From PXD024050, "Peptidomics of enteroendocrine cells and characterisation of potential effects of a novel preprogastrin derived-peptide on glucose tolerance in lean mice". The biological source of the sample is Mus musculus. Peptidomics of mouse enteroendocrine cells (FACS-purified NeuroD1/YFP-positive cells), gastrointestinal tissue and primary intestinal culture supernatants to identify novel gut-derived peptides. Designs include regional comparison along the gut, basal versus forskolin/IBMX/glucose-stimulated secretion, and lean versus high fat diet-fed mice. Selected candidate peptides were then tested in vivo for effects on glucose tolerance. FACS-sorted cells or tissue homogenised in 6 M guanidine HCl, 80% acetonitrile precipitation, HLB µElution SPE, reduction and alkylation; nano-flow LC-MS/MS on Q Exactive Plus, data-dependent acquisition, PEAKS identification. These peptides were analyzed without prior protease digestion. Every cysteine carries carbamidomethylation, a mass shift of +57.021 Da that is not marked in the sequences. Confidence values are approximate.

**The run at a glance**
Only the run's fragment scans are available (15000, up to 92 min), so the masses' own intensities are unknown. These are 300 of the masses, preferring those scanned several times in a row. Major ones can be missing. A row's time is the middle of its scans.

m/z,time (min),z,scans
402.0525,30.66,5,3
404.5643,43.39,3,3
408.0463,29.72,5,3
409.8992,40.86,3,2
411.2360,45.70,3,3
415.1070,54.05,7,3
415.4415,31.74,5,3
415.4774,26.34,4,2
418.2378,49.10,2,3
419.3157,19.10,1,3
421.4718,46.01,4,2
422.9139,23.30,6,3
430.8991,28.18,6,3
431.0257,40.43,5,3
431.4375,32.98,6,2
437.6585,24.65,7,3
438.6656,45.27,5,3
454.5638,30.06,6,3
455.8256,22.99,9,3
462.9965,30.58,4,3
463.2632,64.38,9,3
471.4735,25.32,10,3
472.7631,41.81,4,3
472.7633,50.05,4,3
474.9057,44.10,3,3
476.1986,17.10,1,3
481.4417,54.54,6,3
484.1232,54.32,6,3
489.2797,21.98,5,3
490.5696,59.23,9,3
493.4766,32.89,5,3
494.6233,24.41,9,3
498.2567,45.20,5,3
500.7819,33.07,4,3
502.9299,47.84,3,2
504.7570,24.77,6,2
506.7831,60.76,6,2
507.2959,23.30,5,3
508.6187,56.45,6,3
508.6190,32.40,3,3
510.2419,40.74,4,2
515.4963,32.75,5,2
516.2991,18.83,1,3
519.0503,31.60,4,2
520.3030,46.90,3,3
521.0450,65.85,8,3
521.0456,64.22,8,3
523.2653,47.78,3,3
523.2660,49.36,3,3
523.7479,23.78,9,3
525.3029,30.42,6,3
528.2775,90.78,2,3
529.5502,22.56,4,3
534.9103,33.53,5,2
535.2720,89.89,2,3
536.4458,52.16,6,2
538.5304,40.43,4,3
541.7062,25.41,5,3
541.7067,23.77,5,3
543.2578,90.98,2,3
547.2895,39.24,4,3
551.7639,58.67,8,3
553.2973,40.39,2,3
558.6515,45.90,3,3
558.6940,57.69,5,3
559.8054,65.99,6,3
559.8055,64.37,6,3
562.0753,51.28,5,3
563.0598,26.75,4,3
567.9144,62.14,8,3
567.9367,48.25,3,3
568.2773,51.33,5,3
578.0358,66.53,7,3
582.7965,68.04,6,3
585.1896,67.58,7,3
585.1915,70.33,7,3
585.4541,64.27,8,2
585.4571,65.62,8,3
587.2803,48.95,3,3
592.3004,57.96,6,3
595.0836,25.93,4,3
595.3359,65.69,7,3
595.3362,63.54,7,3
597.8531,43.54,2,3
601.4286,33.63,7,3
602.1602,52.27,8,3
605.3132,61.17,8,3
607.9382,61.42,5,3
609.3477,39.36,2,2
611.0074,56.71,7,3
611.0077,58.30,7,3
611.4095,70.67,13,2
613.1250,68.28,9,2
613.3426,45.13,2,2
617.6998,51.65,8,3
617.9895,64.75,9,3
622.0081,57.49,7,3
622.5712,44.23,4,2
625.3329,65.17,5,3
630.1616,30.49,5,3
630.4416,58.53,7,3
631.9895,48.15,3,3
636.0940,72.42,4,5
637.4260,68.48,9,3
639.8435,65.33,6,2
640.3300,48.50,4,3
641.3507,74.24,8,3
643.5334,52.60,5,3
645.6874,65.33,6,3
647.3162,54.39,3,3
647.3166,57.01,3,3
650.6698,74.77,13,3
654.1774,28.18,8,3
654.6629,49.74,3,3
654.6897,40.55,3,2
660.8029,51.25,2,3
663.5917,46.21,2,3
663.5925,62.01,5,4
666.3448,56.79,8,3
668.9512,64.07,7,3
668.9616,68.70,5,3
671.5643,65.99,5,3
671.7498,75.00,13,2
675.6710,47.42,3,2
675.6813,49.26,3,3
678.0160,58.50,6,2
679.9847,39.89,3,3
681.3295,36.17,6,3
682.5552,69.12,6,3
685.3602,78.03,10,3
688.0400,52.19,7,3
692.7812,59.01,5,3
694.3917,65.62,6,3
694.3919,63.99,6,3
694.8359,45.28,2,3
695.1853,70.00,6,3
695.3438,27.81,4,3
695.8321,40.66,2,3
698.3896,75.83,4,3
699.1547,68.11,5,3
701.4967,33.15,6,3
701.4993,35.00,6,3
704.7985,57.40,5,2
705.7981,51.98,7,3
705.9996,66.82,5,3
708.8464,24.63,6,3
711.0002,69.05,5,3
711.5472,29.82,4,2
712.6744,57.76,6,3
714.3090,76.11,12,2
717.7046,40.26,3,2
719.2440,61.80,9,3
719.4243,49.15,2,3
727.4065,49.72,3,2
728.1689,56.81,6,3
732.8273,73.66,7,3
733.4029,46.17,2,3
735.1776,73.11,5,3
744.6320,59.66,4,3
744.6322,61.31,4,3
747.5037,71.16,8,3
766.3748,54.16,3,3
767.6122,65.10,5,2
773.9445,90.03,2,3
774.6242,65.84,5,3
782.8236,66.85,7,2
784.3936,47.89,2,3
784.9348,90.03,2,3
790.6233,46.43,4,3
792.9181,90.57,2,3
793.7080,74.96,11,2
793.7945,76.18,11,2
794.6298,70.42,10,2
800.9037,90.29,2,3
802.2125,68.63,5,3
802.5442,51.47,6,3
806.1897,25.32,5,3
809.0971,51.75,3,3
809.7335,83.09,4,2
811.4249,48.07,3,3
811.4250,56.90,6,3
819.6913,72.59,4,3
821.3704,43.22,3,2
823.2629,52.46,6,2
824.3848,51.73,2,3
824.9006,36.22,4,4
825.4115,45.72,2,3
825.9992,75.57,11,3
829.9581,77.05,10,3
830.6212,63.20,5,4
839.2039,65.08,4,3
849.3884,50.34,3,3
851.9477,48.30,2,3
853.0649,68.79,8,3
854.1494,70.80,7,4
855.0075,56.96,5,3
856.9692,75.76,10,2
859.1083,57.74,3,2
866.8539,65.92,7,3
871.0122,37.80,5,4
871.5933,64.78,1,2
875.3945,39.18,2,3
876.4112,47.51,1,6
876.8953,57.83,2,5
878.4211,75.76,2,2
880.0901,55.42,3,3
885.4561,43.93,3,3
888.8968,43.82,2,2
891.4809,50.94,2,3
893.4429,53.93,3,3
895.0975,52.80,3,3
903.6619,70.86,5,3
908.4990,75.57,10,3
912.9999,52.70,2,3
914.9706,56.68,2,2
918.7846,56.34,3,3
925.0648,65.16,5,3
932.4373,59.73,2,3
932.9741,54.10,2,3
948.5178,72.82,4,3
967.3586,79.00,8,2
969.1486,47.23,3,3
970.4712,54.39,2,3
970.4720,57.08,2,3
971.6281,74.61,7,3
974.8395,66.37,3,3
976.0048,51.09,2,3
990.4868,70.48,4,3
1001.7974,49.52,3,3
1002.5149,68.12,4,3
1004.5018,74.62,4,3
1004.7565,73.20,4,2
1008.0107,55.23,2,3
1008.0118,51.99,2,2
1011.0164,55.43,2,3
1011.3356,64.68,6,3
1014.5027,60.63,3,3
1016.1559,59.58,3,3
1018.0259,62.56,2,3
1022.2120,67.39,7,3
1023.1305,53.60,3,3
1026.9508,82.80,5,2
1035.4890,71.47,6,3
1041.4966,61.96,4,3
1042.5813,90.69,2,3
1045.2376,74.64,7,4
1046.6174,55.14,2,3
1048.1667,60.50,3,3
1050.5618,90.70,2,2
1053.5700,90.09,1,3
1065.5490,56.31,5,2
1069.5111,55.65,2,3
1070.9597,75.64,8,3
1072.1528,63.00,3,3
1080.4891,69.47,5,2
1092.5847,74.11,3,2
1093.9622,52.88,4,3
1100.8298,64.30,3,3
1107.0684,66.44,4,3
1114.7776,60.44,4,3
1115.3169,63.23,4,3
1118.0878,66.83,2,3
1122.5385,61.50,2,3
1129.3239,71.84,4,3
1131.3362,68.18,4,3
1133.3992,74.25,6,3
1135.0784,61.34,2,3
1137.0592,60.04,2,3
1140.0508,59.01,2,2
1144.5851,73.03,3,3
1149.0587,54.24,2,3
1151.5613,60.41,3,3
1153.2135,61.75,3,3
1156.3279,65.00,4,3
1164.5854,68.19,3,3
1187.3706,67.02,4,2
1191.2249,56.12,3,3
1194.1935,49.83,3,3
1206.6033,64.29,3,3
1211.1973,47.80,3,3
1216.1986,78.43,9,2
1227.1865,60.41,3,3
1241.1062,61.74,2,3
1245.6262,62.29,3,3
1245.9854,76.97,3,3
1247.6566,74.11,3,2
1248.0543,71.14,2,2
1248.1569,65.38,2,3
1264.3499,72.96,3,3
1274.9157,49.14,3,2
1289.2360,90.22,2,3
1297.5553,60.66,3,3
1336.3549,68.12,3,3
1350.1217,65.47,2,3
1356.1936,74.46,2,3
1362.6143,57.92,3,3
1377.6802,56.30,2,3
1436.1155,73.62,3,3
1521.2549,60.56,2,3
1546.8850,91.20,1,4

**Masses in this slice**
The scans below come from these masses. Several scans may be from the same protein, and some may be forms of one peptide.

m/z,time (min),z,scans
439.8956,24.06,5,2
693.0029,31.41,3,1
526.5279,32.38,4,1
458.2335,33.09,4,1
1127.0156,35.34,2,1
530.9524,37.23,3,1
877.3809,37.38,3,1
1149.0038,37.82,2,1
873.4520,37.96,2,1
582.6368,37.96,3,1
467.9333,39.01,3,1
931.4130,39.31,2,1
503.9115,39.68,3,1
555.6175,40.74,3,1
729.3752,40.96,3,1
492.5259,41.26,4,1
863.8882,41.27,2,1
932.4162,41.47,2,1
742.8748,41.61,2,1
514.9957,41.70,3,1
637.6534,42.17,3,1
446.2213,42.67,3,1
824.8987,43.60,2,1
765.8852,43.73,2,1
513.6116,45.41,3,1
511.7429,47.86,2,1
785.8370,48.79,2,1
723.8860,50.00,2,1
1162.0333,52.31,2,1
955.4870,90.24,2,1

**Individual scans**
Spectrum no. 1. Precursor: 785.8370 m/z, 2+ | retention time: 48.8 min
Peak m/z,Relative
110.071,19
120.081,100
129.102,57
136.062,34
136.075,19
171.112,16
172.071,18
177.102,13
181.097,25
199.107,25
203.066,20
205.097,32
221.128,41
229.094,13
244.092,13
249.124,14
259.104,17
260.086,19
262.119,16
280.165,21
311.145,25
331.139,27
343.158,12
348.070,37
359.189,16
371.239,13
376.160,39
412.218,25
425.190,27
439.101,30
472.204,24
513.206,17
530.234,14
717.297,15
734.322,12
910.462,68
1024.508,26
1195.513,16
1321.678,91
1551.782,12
Proposed peptide: FGGNPGGFGNQGGFGNS [fairly high, 90%]
Source protein: TAR DNA-binding protein 43 (Tardbp, Q921F2)
Assigned peaks: 1195.51 y13+; 205.10 b2+; 262.12 b3+; 376.16 b4+; 530.23 b6+; 734.32 b8+; 203.07 y2-NH3+; 259.10 y3-H2O+; 260.09 y3-NH3+; 513.21 b6-NH3+; 717.30 b8-NH3+; 177.10 a2+; 229.09 GGN internal; 120.08 F immonium

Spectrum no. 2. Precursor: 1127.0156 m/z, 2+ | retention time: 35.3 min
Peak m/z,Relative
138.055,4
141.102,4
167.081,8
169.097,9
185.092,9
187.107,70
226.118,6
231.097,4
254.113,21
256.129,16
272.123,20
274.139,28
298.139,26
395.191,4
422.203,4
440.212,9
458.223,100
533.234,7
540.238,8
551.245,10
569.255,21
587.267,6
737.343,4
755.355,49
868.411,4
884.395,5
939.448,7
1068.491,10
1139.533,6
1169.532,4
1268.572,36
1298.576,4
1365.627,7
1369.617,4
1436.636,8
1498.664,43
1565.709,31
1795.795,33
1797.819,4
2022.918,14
Proposed peptide: TEPGAGAADKEAAEAEPAEPSSPA [fairly high, 90%]
Source protein: Myristoylated alanine-rich C-kinase substrate (Marcks, P26645)
Assigned peaks: 187.11 y2+; 274.14 y3+; 458.22 y5+; 587.27 y6+; 755.36 y8+; 884.40 y9+; 1797.82 y19+; 2022.92 y22+; 231.10 b2+; 1169.53 b13+; 1298.58 b14+; 1369.62 b15+; 1498.66 b16+; 1795.80 b19+; 169.10 y2-H2O+; 256.13 y3-H2O+; 440.21 y5-H2O+; 569.26 y6-H2O+; 737.34 y8-H2O+; 167.08 PS-H2O internal; 185.09 PS internal; 226.12 PGA internal; 254.11 EAA-H2O internal; 272.12 EAA internal; 298.14 AEP internal; 395.19 PAEP internal

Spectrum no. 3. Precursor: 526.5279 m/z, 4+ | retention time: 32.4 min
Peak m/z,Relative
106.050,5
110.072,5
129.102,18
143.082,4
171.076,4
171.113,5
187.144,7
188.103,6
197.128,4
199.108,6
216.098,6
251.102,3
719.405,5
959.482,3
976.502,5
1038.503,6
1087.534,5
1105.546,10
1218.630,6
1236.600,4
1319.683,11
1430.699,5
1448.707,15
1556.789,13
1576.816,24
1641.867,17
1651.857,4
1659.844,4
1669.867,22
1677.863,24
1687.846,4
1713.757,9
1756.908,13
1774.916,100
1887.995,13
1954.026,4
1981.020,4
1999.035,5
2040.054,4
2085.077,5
Proposed peptide: NTLPTKETIEQEKRSEIS [high, 99%]
Source protein: Thymosin beta-10 (Tmsb10, Q6ZWY8)
Assigned peaks: 106.05 y1+; 719.41 y6+; 976.50 y8+; 1105.55 y9+; 1218.63 y10+; 1319.68 y11+; 1576.82 y13+; 1677.86 y14+; 1774.92 y15+; 1888.00 y16+; 216.10 b2+; 959.48 y8-NH3+; 1087.53 y9-H2O+; 1430.70 y12-H2O+; 1659.84 y14-H2O+; 1756.91 y15-H2O+; 1651.86 b14-NH3+; 1981.02 b17-NH3+; 188.10 a2+; 171.11 PT-CO internal; 199.11 PT internal

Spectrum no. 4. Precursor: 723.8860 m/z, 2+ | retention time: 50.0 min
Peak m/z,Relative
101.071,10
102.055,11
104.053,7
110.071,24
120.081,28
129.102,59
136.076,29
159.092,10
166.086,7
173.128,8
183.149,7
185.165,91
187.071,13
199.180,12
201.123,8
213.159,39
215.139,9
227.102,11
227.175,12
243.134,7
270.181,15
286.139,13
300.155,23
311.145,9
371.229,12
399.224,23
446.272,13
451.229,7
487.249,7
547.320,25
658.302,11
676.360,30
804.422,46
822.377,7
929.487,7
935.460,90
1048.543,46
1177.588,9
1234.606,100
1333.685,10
Proposed peptide: LVGEIMQETGTRI [high, 99%]
Source protein: Vigilin (Hdlbp, Q8VDJ3)
Assigned peaks: 446.27 y4+; 547.32 y5+; 676.36 y6+; 804.42 y7+; 935.46 y8+; 1048.54 y9+; 1177.59 y10+; 1234.61 y11+; 1333.69 y12+; 213.16 b2+; 270.18 b3+; 399.22 b4+; 185.17 a2+; 371.23 a4+; 187.07 GE internal; 215.14 EI-CO internal; 243.13 EI internal; 286.14 VGE internal; 300.16 GEI internal; 101.07 Q immonium; 102.06 E immonium; 104.05 M immonium

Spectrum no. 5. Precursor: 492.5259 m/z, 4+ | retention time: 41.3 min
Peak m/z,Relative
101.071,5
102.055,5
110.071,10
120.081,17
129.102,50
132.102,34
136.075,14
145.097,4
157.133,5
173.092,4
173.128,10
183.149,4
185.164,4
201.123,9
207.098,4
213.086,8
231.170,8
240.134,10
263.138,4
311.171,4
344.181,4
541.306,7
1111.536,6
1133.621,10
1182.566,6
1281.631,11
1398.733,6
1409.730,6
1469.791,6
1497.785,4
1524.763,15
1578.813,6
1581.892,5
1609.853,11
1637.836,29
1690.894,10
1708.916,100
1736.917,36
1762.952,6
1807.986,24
Proposed peptide: [-17.0265]-QKAEADKNDKAVKDLVVL [high, 99%]
Source protein: Heat shock protein HSP 90-beta (Hsp90ab1, P11499)
Assigned peaks: 132.10 y1+; 231.17 y2+; 240.13 b2+; 311.17 b3+; 1111.54 b10+; 1182.57 b11+; 1281.63 b12+; 1409.73 b13+; 1524.76 b14+; 1637.84 b15+; 1736.92 b16+; 1609.85 a15+; 1708.92 a16+; 101.07 Q immonium; 102.06 E immonium

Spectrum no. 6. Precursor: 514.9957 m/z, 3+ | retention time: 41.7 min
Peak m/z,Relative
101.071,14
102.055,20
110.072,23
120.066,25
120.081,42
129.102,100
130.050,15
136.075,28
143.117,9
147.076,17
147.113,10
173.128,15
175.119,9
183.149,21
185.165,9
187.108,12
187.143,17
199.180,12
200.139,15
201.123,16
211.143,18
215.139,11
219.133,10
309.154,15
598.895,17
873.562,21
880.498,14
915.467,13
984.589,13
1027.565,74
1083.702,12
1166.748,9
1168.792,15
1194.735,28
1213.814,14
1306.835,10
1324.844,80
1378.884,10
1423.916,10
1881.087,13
Proposed peptide: RLFTKVKPLLQVT [fairly high, 90%]
Source protein: Myosin-11 (Myh11, O08638)
Assigned peaks: 120.07 y1+; 219.13 y2+; 873.56 b7+; 1083.70 b9+; 598.90 b10++; 1324.84 b11+; 1423.92 b12+; 102.06 y1-H2O+; 201.12 y2-H2O+; 1306.84 b11-H2O+; 101.07 Q immonium; 120.08 F immonium

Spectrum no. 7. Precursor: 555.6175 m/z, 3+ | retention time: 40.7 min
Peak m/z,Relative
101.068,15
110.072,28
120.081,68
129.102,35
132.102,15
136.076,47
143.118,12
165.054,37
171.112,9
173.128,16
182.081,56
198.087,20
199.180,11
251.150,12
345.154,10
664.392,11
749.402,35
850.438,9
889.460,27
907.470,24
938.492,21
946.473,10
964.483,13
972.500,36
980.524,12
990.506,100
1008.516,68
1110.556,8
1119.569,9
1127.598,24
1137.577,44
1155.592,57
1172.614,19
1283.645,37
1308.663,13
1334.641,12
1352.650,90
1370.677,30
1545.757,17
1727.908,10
Proposed peptide: LHRQVDGTTFQSIY [high, 99%]
Source protein: Large ribosomal subunit protein mL62 (Mrpl58, Q8R035)
Assigned peaks: 182.08 y1+; 251.15 b2+; 749.40 b6+; 907.47 b8+; 1008.52 b9+; 1155.59 b10+; 1283.65 b11+; 1370.68 b12+; 889.46 b8-H2O+; 990.51 b9-H2O+; 1137.58 b10-H2O+; 1352.65 b12-H2O+; 980.52 a9+; 1127.60 a10+; 110.07 H immonium; 120.08 F immonium; 136.08 Y immonium

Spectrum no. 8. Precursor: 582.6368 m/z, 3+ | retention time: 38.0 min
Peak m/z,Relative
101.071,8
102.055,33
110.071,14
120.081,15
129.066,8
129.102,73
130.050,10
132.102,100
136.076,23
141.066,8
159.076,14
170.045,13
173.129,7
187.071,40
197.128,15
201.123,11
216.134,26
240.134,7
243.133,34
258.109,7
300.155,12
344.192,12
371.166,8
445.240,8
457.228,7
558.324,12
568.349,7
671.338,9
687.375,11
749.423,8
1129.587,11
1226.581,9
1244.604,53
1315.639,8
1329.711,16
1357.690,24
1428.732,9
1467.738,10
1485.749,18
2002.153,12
Proposed peptide: SKQTLEKENADLAGEL [high, 99%]
Source protein: Myosin-11 (Myh11, O08638)
Assigned peaks: 132.10 y1+; 216.13 b2+; 344.19 b3+; 445.24 b4+; 558.32 b5+; 687.38 b6+; 1129.59 b10+; 1244.60 b11+; 1357.69 b12+; 1428.73 b13+; 1485.75 b14+; 243.13 y2-H2O+; 300.16 y3-H2O+; 1467.74 b14-H2O+; 129.07 AG internal; 159.08 AD-CO internal; 187.07 AD internal; 258.11 AGE internal; 101.07 Q immonium; 102.06 E immonium

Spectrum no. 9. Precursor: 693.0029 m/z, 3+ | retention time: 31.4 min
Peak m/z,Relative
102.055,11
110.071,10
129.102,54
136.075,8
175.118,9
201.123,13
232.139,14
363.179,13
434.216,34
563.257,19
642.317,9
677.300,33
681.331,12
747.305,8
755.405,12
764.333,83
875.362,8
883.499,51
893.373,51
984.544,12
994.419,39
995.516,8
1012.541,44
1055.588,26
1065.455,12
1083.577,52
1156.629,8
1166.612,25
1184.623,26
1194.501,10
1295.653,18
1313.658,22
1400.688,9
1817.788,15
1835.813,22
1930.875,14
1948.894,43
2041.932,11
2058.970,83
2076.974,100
Proposed peptide: KLQRELDEATESNEAMGR [high, 99%]
Source protein: Myosin-11 (Myh11, O08638)
Assigned peaks: 175.12 y1+; 232.14 y2+; 363.18 y3+; 434.22 y4+; 563.26 y5+; 677.30 y6+; 764.33 y7+; 893.37 y8+; 994.42 y9+; 1065.46 y10+; 1194.50 y11+; 1835.81 y16+; 1948.89 y17+; 883.50 b7+; 1012.54 b8+; 1083.58 b9+; 1184.62 b10+; 1313.66 b11+; 1400.69 b12+; 747.31 y7-NH3+; 875.36 y8-H2O+; 1817.79 y16-H2O+; 1930.88 y17-H2O+; 995.52 b8-NH3+; 1166.61 b10-H2O+; 1295.65 b11-H2O+; 984.54 a8+; 1156.63 a10+; 102.06 E immonium

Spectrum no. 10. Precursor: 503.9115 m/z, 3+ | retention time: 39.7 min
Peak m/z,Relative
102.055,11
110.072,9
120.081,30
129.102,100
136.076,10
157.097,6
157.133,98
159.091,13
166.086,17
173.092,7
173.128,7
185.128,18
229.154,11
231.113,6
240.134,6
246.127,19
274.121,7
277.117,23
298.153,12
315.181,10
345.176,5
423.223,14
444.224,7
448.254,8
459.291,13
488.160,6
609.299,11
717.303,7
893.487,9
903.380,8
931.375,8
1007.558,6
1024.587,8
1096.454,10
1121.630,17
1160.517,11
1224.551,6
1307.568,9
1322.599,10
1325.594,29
Proposed peptide: AITKDENEWKEF [high, 99%]
Source protein: Protein CDV3 (Cdv3, Q4VAA2)
Assigned peaks: 166.09 y1+; 423.22 y3+; 609.30 y4+; 1096.45 y8+; 1224.55 y9+; 1325.59 y10+; 185.13 b2+; 277.12 y2-H2O+; 157.13 a2+; 315.18 WK internal; 345.18 TKD internal; 444.22 EWK internal; 488.16 DENE internal; 102.06 E immonium; 120.08 F immonium; 159.09 W immonium

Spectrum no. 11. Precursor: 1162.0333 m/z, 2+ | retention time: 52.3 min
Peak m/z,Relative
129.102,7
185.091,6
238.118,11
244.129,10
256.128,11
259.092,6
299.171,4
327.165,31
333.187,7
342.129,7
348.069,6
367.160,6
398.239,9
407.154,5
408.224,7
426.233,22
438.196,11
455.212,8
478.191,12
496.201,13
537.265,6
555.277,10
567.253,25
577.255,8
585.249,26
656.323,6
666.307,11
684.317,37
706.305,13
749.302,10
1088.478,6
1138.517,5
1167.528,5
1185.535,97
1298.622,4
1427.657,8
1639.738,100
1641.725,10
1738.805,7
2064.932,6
Proposed peptide: EEPSAAVPDEIPPLEGDEDASR [fairly high, 90%]
Source protein: Heat shock protein HSP 90-beta (Hsp90ab1, P11499)
Assigned peaks: 333.19 y3+; 577.26 y5+; 749.30 y7+; 1088.48 y10+; 1185.54 y11+; 1298.62 y12+; 1427.66 y13+; 1639.74 y15+; 1738.81 y16+; 259.09 b2+; 585.25 b6+; 684.32 b7+; 1138.52 b11+; 1167.53 y11-H2O+; 496.20 b5-H2O+; 666.31 b7-H2O+; 656.32 a7+; 185.09 PS internal; 238.12 PSA-H2O internal; 256.13 PSA internal; 327.17 PSAA internal; 342.13 PDE internal; 426.23 PSAAV internal; 455.21 PDEI internal

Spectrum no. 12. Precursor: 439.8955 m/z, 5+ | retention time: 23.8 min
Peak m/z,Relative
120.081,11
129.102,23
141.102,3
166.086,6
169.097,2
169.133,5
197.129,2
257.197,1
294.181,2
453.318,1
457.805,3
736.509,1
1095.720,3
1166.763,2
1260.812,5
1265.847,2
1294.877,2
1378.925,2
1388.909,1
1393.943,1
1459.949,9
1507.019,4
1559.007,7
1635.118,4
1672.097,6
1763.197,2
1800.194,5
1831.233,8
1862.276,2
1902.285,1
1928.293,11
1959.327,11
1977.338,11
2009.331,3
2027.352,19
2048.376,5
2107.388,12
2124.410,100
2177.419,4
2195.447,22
Proposed peptide: APVKKLVAKGGKKKKQVLKF [high, 99%]
Source protein: Large ribosomal subunit protein eL22 (Rpl22, P67984)
Assigned peaks: 166.09 y1+; 294.18 y2+; 1260.81 y11+; 1388.91 y12+; 1459.95 y13+; 1559.01 y14+; 1672.10 y15+; 1800.19 y16+; 1928.29 y17+; 2027.35 y18+; 2124.41 y19+; 169.10 b2+; 736.51 b7+; 1902.29 b18+; 2107.39 y19-NH3+; 141.10 a2+; 2195.45 precursor+; 169.13 PV-CO internal; 197.13 PV internal; 257.20 KK internal; 453.32 PVKK internal; 120.08 F immonium

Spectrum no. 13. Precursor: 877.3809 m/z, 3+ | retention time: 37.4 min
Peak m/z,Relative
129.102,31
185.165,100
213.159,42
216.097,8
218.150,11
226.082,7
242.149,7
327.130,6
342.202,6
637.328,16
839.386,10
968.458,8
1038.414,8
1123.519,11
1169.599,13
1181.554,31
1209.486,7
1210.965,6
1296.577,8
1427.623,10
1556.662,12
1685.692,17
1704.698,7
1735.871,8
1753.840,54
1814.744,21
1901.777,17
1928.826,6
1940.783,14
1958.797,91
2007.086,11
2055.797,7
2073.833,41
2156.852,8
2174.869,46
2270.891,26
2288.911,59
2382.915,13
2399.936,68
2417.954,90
Proposed peptide: VIENTDGSEEEMDARDSDFNGTKA [high, 99%]
Source protein: Myosin-11 (Myh11, O08638)
Assigned peaks: 218.15 y2+; 637.33 y6+; 839.39 y8+; 1181.55 y11+; 1296.58 y12+; 1427.62 y13+; 1556.66 y14+; 1685.69 y15+; 1814.74 y16+; 1901.78 y17+; 1958.80 y18+; 2073.83 y19+; 2174.87 y20+; 2288.91 y21+; 2417.95 y22+; 1209.49 y22++; 213.16 b2+; 342.20 b3+; 1940.78 y18-H2O+; 2055.80 y19-H2O+; 2156.85 y20-H2O+; 2270.89 y21-H2O+; 2399.94 y22-H2O+; 185.17 a2+; 216.10 NT internal

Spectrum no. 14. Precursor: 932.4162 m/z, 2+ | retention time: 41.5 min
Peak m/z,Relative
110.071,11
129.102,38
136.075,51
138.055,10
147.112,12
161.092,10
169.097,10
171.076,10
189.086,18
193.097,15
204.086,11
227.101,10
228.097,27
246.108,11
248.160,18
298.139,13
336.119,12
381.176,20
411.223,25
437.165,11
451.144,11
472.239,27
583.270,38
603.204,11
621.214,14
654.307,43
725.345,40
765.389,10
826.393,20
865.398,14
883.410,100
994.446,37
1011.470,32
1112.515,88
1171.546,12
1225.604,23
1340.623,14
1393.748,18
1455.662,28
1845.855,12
Proposed peptide: STGYDDLTQGTAAGDYTK [high, 99%]
Source protein: Ubiquitin-associated protein 2 (Ubap2, Q91VX2)
Assigned peaks: 147.11 y1+; 248.16 y2+; 411.22 y3+; 583.27 y5+; 654.31 y6+; 725.35 y7+; 826.39 y8+; 883.41 y9+; 1011.47 y10+; 1112.52 y11+; 1225.60 y12+; 1340.62 y13+; 1455.66 y14+; 189.09 b2+; 246.11 b3+; 129.10 y1-H2O+; 865.40 y9-H2O+; 994.45 y10-NH3+; 171.08 b2-H2O+; 228.10 b3-H2O+; 621.21 b6-H2O+; 161.09 a2+; 336.12 GYD internal; 437.17 TGYD internal; 451.14 GYDD internal; 136.08 Y immonium

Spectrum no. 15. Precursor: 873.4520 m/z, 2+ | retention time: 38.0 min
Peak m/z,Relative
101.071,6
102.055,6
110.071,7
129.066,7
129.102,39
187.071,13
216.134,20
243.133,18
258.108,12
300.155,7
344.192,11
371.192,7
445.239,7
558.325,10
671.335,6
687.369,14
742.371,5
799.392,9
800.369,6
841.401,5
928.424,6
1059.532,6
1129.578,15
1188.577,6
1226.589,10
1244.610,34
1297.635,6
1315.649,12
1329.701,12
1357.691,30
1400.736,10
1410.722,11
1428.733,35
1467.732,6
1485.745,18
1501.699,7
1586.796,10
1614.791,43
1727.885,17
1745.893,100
Same neutral mass as scan 8, in a different charge state and at about the same time. The peaks in common include that scan's b4+, b5+, b6+, b10+, b11+, b12+, b13+ and b14+.
Proposed peptide: SKQTLEKENADLAGEL [high, 99%]
Source protein: Myosin-11 (Myh11, O08638)
Assigned peaks: 1059.53 y10+; 1188.58 y11+; 216.13 b2+; 344.19 b3+; 445.24 b4+; 558.33 b5+; 687.37 b6+; 1129.58 b10+; 1244.61 b11+; 1357.69 b12+; 1428.73 b13+; 1485.75 b14+; 1614.79 b15+; 243.13 y2-H2O+; 300.16 y3-H2O+; 371.19 y4-H2O+; 1226.59 b11-H2O+; 1410.72 b13-H2O+; 1467.73 b14-H2O+; 799.39 b15-NH3++; 1329.70 a12+; 1400.74 a13+; 1586.80 a15+; 1745.89 precursor+; 129.07 AG internal; 187.07 AD internal; 258.11 AGE internal; 101.07 Q immonium; 102.06 E immonium

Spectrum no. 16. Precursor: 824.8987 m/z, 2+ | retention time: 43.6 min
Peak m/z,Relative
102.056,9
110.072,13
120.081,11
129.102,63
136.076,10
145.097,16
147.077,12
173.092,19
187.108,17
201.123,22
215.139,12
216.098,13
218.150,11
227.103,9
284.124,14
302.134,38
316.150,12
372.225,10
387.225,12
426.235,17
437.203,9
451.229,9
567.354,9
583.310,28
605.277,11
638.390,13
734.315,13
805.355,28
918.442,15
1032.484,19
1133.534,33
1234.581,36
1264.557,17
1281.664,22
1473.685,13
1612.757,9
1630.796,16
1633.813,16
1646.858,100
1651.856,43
Proposed peptide: VSDLTTNLAEEEEKA [high, 99%]
Source protein: Myosin-11 (Myh11, O08638)
Assigned peaks: 218.15 y2+; 605.28 y5+; 734.32 y6+; 805.36 y7+; 918.44 y8+; 1032.48 y9+; 1133.53 y10+; 1234.58 y11+; 187.11 b2+; 302.13 b3+; 201.12 y2-NH3+; 284.12 b3-H2O+; 316.15 SDL internal; 102.06 E immonium

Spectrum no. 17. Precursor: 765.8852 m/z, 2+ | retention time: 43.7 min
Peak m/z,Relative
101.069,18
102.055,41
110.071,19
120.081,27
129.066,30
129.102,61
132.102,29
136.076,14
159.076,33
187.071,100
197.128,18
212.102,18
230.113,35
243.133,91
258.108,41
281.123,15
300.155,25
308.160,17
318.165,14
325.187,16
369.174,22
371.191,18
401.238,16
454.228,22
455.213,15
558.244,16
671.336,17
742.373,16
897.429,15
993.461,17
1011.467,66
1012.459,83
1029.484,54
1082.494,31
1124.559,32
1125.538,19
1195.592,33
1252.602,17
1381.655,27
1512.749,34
Against scan 8, the neutral mass is about 215.13 Da lighter. Shared peaks include scan 8's y1+. Moved by the same mass: scan 8's b4+ to 230.11 (b2+ here), b11+ to 1029.48 (b9+ here).
Proposed peptide: QTLEKENADLAGEL [fairly high, 90%]
Source protein: Myosin-11 (Myh11, O08638)
Assigned peaks: 132.10 y1+; 318.17 y3+; 230.11 b2+; 1029.48 b9+; 243.13 y2-H2O+; 300.16 y3-H2O+; 371.19 y4-H2O+; 212.10 b2-H2O+; 325.19 b3-H2O+; 454.23 b4-H2O+; 455.21 b4-NH3+; 897.43 b8-NH3+; 1011.47 b9-H2O+; 1012.46 b9-NH3+; 1124.56 b10-H2O+; 1125.54 b10-NH3+; 1195.59 b11-H2O+; 1252.60 b12-H2O+; 1381.66 b13-H2O+; 101.07 a1+; 129.07 AG internal; 159.08 AD-CO internal; 187.07 AD internal; 258.11 AGE internal; 102.06 E immonium

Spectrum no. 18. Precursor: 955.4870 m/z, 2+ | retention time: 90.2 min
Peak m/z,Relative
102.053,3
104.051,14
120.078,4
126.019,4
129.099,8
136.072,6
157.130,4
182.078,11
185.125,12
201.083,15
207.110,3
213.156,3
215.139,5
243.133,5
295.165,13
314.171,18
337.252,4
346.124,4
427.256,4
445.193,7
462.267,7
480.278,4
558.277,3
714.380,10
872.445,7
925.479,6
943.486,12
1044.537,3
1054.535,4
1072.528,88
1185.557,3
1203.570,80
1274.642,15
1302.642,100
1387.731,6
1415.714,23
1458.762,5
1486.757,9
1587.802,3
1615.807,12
Proposed peptide: [+42.0106]-SSEVIRGTAEMVLAELY [high, 99%]
Source protein: Asparagine--tRNA ligase, cytoplasmic (Nars1, Q8BP47)
Assigned peaks: 182.08 y1+; 295.17 y2+; 346.12 b3+; 445.19 b4+; 558.28 b5+; 714.38 b6+; 872.45 b8+; 943.49 b9+; 1072.53 b10+; 1203.57 b11+; 1302.64 b12+; 1415.71 b13+; 1486.76 b14+; 1615.81 b15+; 925.48 b9-H2O+; 1185.56 b11-H2O+; 1044.54 a10+; 1274.64 a12+; 1387.73 a13+; 1458.76 a14+; 1587.80 a15+; 215.14 EL-CO internal; 243.13 EL internal; 314.17 LAE internal; 427.26 LAEL internal; 104.05 M immonium

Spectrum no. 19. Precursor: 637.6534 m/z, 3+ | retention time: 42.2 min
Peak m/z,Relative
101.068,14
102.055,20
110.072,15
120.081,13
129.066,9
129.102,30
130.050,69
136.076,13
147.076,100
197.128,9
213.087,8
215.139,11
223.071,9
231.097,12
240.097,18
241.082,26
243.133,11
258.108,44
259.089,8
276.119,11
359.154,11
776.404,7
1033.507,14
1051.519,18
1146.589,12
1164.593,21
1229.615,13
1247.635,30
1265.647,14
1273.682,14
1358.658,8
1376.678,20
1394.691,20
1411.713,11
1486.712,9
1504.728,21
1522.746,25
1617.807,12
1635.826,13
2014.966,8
Proposed peptide: QKHTQAVEELTEQLEQ [fairly high, 90%]
Source protein: Myosin-11 (Myh11, O08638)
Assigned peaks: 147.08 y1+; 276.12 y2+; 1051.52 b9+; 1164.59 b10+; 1265.65 b11+; 1394.69 b12+; 1522.75 b13+; 1635.83 b14+; 129.07 y1-H2O+; 130.05 y1-NH3+; 258.11 y2-H2O+; 259.09 y2-NH3+; 120.08 b2-H2O++; 776.40 b7-NH3+; 1033.51 b9-H2O+; 1146.59 b10-H2O+; 1247.64 b11-H2O+; 1376.68 b12-H2O+; 1504.73 b13-H2O+; 1617.81 b14-H2O+; 197.13 LT-H2O internal; 213.09 TE-H2O internal; 215.14 LT internal; 231.10 TE internal; 243.13 EL internal; 359.15 TEQ internal; 102.06 E immonium; 110.07 H immonium

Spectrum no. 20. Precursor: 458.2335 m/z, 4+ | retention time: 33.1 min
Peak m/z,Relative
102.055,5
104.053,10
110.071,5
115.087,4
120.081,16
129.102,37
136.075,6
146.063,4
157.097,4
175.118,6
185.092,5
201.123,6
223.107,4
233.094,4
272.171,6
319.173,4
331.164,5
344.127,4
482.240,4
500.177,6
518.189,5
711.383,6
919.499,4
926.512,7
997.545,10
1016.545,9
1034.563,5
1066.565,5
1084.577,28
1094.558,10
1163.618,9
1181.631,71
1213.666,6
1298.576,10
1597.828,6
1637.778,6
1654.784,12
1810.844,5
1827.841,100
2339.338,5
Proposed peptide: MTESSLPSASKTKKGMF [fairly high, 90%]
Source protein: Myosin-11 (Myh11, O08638)
Assigned peaks: 482.24 y4+; 711.38 y6+; 926.51 y8+; 997.55 y9+; 1084.58 y10+; 1181.63 y11+; 1597.83 y15+; 233.09 b2+; 1066.57 y10-H2O+; 1163.62 y11-H2O+; 344.13 b3-H2O+; 518.19 b5-H2O+; 157.10 PS-CO internal; 185.09 PS internal; 201.12 SL internal; 102.06 E immonium; 104.05 M immonium; 120.08 F immonium

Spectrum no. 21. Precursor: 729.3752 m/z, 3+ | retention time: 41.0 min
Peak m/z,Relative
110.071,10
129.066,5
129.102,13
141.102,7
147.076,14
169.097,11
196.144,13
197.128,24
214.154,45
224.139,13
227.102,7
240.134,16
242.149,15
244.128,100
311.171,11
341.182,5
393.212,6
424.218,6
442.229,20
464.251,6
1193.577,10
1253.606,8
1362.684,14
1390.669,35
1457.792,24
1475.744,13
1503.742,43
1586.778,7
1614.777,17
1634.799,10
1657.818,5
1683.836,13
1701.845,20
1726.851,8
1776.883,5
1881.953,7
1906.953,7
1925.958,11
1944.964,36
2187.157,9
Proposed peptide: QLPAAAPDKTEVTGDHIPTPQ [fairly high, 90%]
Source protein: cAMP-regulated phosphoprotein 19 (Arpp19, P56212)
Assigned peaks: 147.08 y1+; 244.13 y2+; 442.23 y4+; 1193.58 y11+; 1634.80 y15+; 1776.88 y17+; 1944.96 y19+; 242.15 b2+; 129.07 y1-H2O+; 227.10 y2-NH3+; 424.22 y4-H2O+; 224.14 b2-H2O+; 393.21 b4-NH3+; 464.25 b5-NH3+; 1362.68 b14-NH3+; 1614.78 b16-NH3+; 1925.96 b19-NH3+; 214.15 a2+; 141.10 PA-CO internal; 169.10 PA internal; 240.13 PAA internal; 311.17 PAAA internal; 341.18 PDK internal; 110.07 H immonium

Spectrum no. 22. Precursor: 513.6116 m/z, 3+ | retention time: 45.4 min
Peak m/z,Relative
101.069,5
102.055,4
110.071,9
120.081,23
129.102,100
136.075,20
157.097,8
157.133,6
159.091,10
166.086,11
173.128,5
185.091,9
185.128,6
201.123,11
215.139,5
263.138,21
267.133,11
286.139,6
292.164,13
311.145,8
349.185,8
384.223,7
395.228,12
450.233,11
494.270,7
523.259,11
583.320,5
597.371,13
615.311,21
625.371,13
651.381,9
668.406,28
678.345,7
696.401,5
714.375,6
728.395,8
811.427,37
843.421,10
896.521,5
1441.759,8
Proposed peptide: PSAKQLADIGYKTF [high, 99%]
Source protein: Cytochrome c oxidase assembly protein COX14 (Cox14, Q8BH51)
Assigned peaks: 166.09 y1+; 267.13 y2+; 395.23 y3+; 615.31 y5+; 728.40 y6+; 843.42 y7+; 1441.76 y13+; 185.09 b2+; 384.22 b4+; 696.40 b7+; 811.43 b8+; 494.27 b5-H2O+; 157.10 a2+; 668.41 a7+; 157.13 LA-CO internal; 185.13 LA internal; 286.14 DIG internal; 292.16 YK internal; 349.19 GYK internal; 450.23 GYKT internal; 101.07 Q immonium; 120.08 F immonium; 136.08 Y immonium

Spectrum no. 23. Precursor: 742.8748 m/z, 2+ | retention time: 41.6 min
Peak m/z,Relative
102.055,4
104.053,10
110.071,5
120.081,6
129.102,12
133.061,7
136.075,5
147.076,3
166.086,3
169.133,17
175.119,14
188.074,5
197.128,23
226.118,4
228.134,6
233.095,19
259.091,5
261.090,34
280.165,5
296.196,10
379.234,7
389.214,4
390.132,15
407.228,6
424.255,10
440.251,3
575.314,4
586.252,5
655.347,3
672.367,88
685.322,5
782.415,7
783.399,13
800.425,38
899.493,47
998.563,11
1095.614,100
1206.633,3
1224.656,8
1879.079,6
Proposed peptide: MEEPVVQPSVVDR [high, 99%]
Source protein: Perilipin-3 (Plin3, Q9DBG5)
Assigned peaks: 175.12 y1+; 389.21 y3+; 575.31 y5+; 672.37 y6+; 800.43 y7+; 899.49 y8+; 998.56 y9+; 1095.61 y10+; 1224.66 y11+; 261.09 b2+; 390.13 b3+; 586.25 b5+; 685.32 b6+; 782.42 y7-H2O+; 783.40 y7-NH3+; 233.10 a2+; 169.13 PV-CO internal; 197.13 PV internal; 226.12 QP internal; 228.13 VQ internal; 259.09 EE internal; 296.20 PVV internal; 424.26 PVVQ internal; 102.06 E immonium; 104.05 M immonium

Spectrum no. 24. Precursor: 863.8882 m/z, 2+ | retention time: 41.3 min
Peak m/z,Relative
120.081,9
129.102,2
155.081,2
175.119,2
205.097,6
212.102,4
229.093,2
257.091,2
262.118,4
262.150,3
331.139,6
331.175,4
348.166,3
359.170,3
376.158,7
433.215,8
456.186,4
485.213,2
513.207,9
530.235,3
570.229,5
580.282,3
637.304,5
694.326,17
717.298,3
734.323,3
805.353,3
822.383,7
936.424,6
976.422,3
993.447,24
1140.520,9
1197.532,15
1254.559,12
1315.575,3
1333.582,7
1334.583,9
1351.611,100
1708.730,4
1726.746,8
Relative to scan 1, this peptide measures about 156.10 Da heavier. Shared peaks include that scan's b2+, b3+, b4+, b6+ and b8+. Moved by the same mass: scan 1's y13+ to 1351.61 (y14+ here).
Proposed peptide: FGGNPGGFGNQGGFGNSR [high, 99%]
Source protein: TAR DNA-binding protein 43 (Tardbp, Q921F2)
Assigned peaks: 175.12 y1+; 262.15 y2+; 433.22 y4+; 580.28 y5+; 637.30 y6+; 694.33 y7+; 822.38 y8+; 936.42 y9+; 993.45 y10+; 1140.52 y11+; 1197.53 y12+; 1254.56 y13+; 1351.61 y14+; 205.10 b2+; 262.12 b3+; 376.16 b4+; 530.24 b6+; 734.32 b8+; 359.17 y3-NH3+; 805.35 y8-NH3+; 976.42 y10-NH3+; 1334.58 y14-NH3+; 456.19 b5-NH3+; 513.21 b6-NH3+; 570.23 b7-NH3+; 717.30 b8-NH3+; 348.17 a4+; 155.08 PG internal; 212.10 NP internal; 229.09 GGN internal; 120.08 F immonium

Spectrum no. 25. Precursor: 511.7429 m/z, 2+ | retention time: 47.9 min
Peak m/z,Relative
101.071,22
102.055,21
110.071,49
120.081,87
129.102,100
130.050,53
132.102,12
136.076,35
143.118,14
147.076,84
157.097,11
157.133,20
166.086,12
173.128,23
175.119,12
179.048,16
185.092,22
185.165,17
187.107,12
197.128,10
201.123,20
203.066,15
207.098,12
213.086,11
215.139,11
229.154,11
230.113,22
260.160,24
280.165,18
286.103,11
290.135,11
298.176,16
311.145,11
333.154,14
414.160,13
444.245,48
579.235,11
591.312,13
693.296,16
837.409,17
Proposed peptide: SDTQFPSLQ [fairly high, 90%]
Source protein: Protein CDV3 (Cdv3, Q4VAA2)
Assigned peaks: 147.08 y1+; 260.16 y2+; 444.25 y4+; 591.31 y5+; 203.07 b2+; 579.24 b5+; 130.05 y1-NH3+; 286.10 b3-H2O+; 414.16 b4-H2O+; 280.17 PSL-H2O internal; 298.18 PSL internal; 101.07 Q immonium; 120.08 F immonium

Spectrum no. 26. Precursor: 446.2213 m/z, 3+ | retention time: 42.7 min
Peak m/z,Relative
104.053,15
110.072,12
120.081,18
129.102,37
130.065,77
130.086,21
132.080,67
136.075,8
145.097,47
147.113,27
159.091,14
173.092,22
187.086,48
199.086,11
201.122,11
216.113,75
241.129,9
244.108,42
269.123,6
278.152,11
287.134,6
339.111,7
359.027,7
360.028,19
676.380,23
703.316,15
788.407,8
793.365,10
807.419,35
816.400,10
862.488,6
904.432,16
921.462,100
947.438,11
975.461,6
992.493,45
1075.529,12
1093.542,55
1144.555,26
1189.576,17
Proposed peptide: GWTANMERIMK [high, 99%]
Source protein: Heat shock protein HSP 90-beta (Hsp90ab1, P11499) (or a close relative)
Assigned peaks: 147.11 y1+; 278.15 y2+; 676.38 y5+; 807.42 y6+; 921.46 y7+; 992.49 y8+; 1093.54 y9+; 244.11 b2+; 129.10 y1-H2O+; 130.09 y1-NH3+; 904.43 y7-NH3+; 1075.53 y9-H2O+; 216.11 a2+; 145.10 TA-CO internal; 173.09 TA internal; 269.12 TAN-H2O internal; 287.13 TAN internal; 104.05 M immonium; 159.09 W immonium

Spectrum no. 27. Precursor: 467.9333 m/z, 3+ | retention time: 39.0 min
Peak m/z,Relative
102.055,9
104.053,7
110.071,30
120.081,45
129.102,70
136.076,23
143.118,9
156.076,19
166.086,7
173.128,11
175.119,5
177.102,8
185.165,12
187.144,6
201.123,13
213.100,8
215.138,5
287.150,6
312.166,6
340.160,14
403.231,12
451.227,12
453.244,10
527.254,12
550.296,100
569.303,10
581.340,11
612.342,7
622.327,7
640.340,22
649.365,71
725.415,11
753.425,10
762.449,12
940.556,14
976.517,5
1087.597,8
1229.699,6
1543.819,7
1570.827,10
Proposed peptide: ATKPGGGALVFREV [fairly high, 90%]
Source protein: N-acetylgalactosamine kinase (Galk2, Q68FH4)
Assigned peaks: 403.23 y3+; 550.30 y4+; 649.37 y5+; 762.45 y6+; 1229.70 y12+; 569.30 b7+; 640.34 b8+; 753.43 b9+; 622.33 b8-H2O+; 612.34 a8+; 340.16 PGGGA internal; 453.24 PGGGAL internal; 102.06 E immonium; 120.08 F immonium

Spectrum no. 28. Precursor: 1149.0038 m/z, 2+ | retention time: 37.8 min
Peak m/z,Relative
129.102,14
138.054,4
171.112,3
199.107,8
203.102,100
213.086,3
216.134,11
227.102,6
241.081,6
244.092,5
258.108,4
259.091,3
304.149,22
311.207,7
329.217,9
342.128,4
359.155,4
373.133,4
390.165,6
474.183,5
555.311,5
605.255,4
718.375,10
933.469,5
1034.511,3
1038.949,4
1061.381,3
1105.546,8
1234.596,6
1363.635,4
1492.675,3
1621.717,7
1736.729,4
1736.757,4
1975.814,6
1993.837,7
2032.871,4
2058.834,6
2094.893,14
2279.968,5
Proposed peptide: SKLPEYSQTAEEEEDQETPS [high, 99%]
Source protein: Apoptotic chromatin condensation inducer in the nucleus (Acin1, Q9JIX8)
Assigned peaks: 203.10 y2+; 304.15 y3+; 216.13 b2+; 329.22 b3+; 555.31 b5+; 718.38 b6+; 933.47 b8+; 1034.51 b9+; 1105.55 b10+; 1234.60 b11+; 1363.64 b12+; 1492.68 b13+; 1621.72 b14+; 1736.76 b15+; 1993.84 b17+; 2094.89 b18+; 199.11 b2-NH3+; 311.21 b3-H2O+; 1038.95 b18-H2O++; 227.10 PE internal; 241.08 EE-H2O internal; 244.09 DQ internal; 258.11 QE internal; 259.09 EE internal; 359.16 QET internal; 373.13 EDQ internal; 390.17 PEY internal; 474.18 DQET internal; 605.26 PEYSQ internal

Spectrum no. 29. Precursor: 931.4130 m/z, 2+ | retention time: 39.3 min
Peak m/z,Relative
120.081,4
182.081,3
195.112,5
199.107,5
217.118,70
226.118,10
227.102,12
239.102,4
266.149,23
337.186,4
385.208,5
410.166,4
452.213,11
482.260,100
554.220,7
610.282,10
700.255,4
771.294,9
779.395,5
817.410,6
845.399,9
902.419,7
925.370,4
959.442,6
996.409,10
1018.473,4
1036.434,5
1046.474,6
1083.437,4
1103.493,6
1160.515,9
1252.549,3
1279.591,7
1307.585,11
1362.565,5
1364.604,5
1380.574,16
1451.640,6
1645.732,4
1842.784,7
Proposed peptide: ASPEPQPECSPEAPPAPT [fairly high, 90%]
Source protein: Myristoylated alanine-rich C-kinase substrate (Marcks, P26645)
Assigned peaks: 217.12 y2+; 385.21 y4+; 482.26 y5+; 779.40 y8+; 1252.55 y12+; 610.28 b6+; 996.41 b9+; 1083.44 b10+; 1380.57 b13+; 199.11 y2-H2O+; 1362.57 b13-H2O+; 195.11 PP internal; 226.12 PQ internal; 227.10 PE internal; 266.15 APP internal; 337.19 APPA internal; 452.21 PEPQ internal; 700.26 PECSPE internal

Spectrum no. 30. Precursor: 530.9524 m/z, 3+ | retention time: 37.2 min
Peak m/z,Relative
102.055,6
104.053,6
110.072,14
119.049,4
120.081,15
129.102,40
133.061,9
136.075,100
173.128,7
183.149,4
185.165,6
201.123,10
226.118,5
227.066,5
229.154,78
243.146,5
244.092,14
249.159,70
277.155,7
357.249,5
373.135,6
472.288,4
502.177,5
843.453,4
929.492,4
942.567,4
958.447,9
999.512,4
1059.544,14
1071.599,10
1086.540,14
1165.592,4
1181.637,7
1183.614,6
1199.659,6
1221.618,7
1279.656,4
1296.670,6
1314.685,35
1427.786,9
Proposed peptide: YIDQEELNKTKPI [high, 99%]
Source protein: Heat shock protein HSP 90-beta (Hsp90ab1, P11499) (or a close relative)
Assigned peaks: 229.15 y2+; 357.25 y3+; 942.57 y8+; 1071.60 y9+; 1199.66 y10+; 1314.69 y11+; 1427.79 y12+; 277.16 b2+; 1181.64 y10-H2O+; 1296.67 y11-H2O+; 249.16 a2+; 243.15 NK internal; 244.09 DQ internal; 373.14 DQE internal; 472.29 NKTK internal; 502.18 DQEE internal; 102.06 E immonium; 136.08 Y immonium

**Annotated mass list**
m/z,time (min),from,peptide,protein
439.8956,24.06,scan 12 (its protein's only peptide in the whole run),APVKKLVAKGGKKKKQVLKF,Rpl22 (rests on one peptide)
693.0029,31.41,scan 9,KLQRELDEATESNEAMGR,Myh11
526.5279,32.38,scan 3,NTLPTKETIEQEKRSEIS,Tmsb10
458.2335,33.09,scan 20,MTESSLPSASKTKKGMF,Myh11
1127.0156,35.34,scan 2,TEPGAGAADKEAAEAEPAEPSSPA,Marcks
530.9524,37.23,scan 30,YIDQEELNKTKPI,Hsp90ab1 (or a close relative)
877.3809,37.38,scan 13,VIENTDGSEEEMDARDSDFNGTKA,Myh11
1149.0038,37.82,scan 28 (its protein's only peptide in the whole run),SKLPEYSQTAEEEEDQETPS,Acin1 (rests on one peptide)
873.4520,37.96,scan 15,SKQTLEKENADLAGEL,Myh11
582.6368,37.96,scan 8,SKQTLEKENADLAGEL,Myh11
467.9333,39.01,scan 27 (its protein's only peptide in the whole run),ATKPGGGALVFREV,Galk2 (rests on one peptide)
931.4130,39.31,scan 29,ASPEPQPECSPEAPPAPT,Marcks
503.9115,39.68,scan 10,AITKDENEWKEF,Cdv3
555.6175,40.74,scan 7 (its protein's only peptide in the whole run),LHRQVDGTTFQSIY,Mrpl58 (rests on one peptide)
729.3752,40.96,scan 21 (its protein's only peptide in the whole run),QLPAAAPDKTEVTGDHIPTPQ,Arpp19 (rests on one peptide)
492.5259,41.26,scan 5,[-17.0265]-QKAEADKNDKAVKDLVVL,Hsp90ab1
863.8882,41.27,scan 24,FGGNPGGFGNQGGFGNSR,Tardbp
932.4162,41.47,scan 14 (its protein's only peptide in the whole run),STGYDDLTQGTAAGDYTK,Ubap2 (rests on one peptide)
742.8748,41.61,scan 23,MEEPVVQPSVVDR,Plin3
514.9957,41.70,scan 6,RLFTKVKPLLQVT,Myh11
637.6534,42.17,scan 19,QKHTQAVEELTEQLEQ,Myh11
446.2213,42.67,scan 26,GWTANMERIMK,Hsp90ab1 (or a close relative)
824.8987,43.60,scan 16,VSDLTTNLAEEEEKA,Myh11
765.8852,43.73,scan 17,QTLEKENADLAGEL,Myh11
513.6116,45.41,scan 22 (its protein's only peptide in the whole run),PSAKQLADIGYKTF,Cox14 (rests on one peptide)
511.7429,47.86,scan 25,SDTQFPSLQ,Cdv3
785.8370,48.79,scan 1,FGGNPGGFGNQGGFGNS,Tardbp
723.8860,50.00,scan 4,LVGEIMQETGTRI,Hdlbp
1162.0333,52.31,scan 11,EEPSAAVPDEIPPLEGDEDASR,Hsp90ab1
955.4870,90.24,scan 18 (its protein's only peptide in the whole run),[+42.0106]-SSEVIRGTAEMVLAELY,Nars1 (rests on one peptide)

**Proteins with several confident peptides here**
- Scans 1 and 24: 2 peptides of TAR DNA-binding protein 43 (Tardbp, Q921F2). These scans cover residues 276-293 of its 414 residues.
- Scans 2 and 29: 2 peptides of Myristoylated alanine-rich C-kinase substrate (Marcks, P26645). These scans cover residues 92-115 and 290-307 of its 309 residues.
- Scans 5, 11, 26 and 30: 4 peptides of Heat shock protein HSP 90-beta (Hsp90ab1, P11499). These scans cover residues 276-288, 597-607, 640-657 and 698-719 of its 724 residues. 2 of the peptides could also come from a close relative.
- Scans 6, 8, 9, 13, 15, 16, 17, 19 and 20: 8 peptides of Myosin-11 (Myh11, O08638). These scans cover residues 634-650, 836-848, 1008-1022, 1199-1214, 1225-1240, 1902-1919 and 1947-1970 of its 1972 residues.
- Scans 10 and 25: 2 peptides of Protein CDV3 (Cdv3, Q4VAA2). These scans cover residues 102-113 and 214-222 of its 281 residues.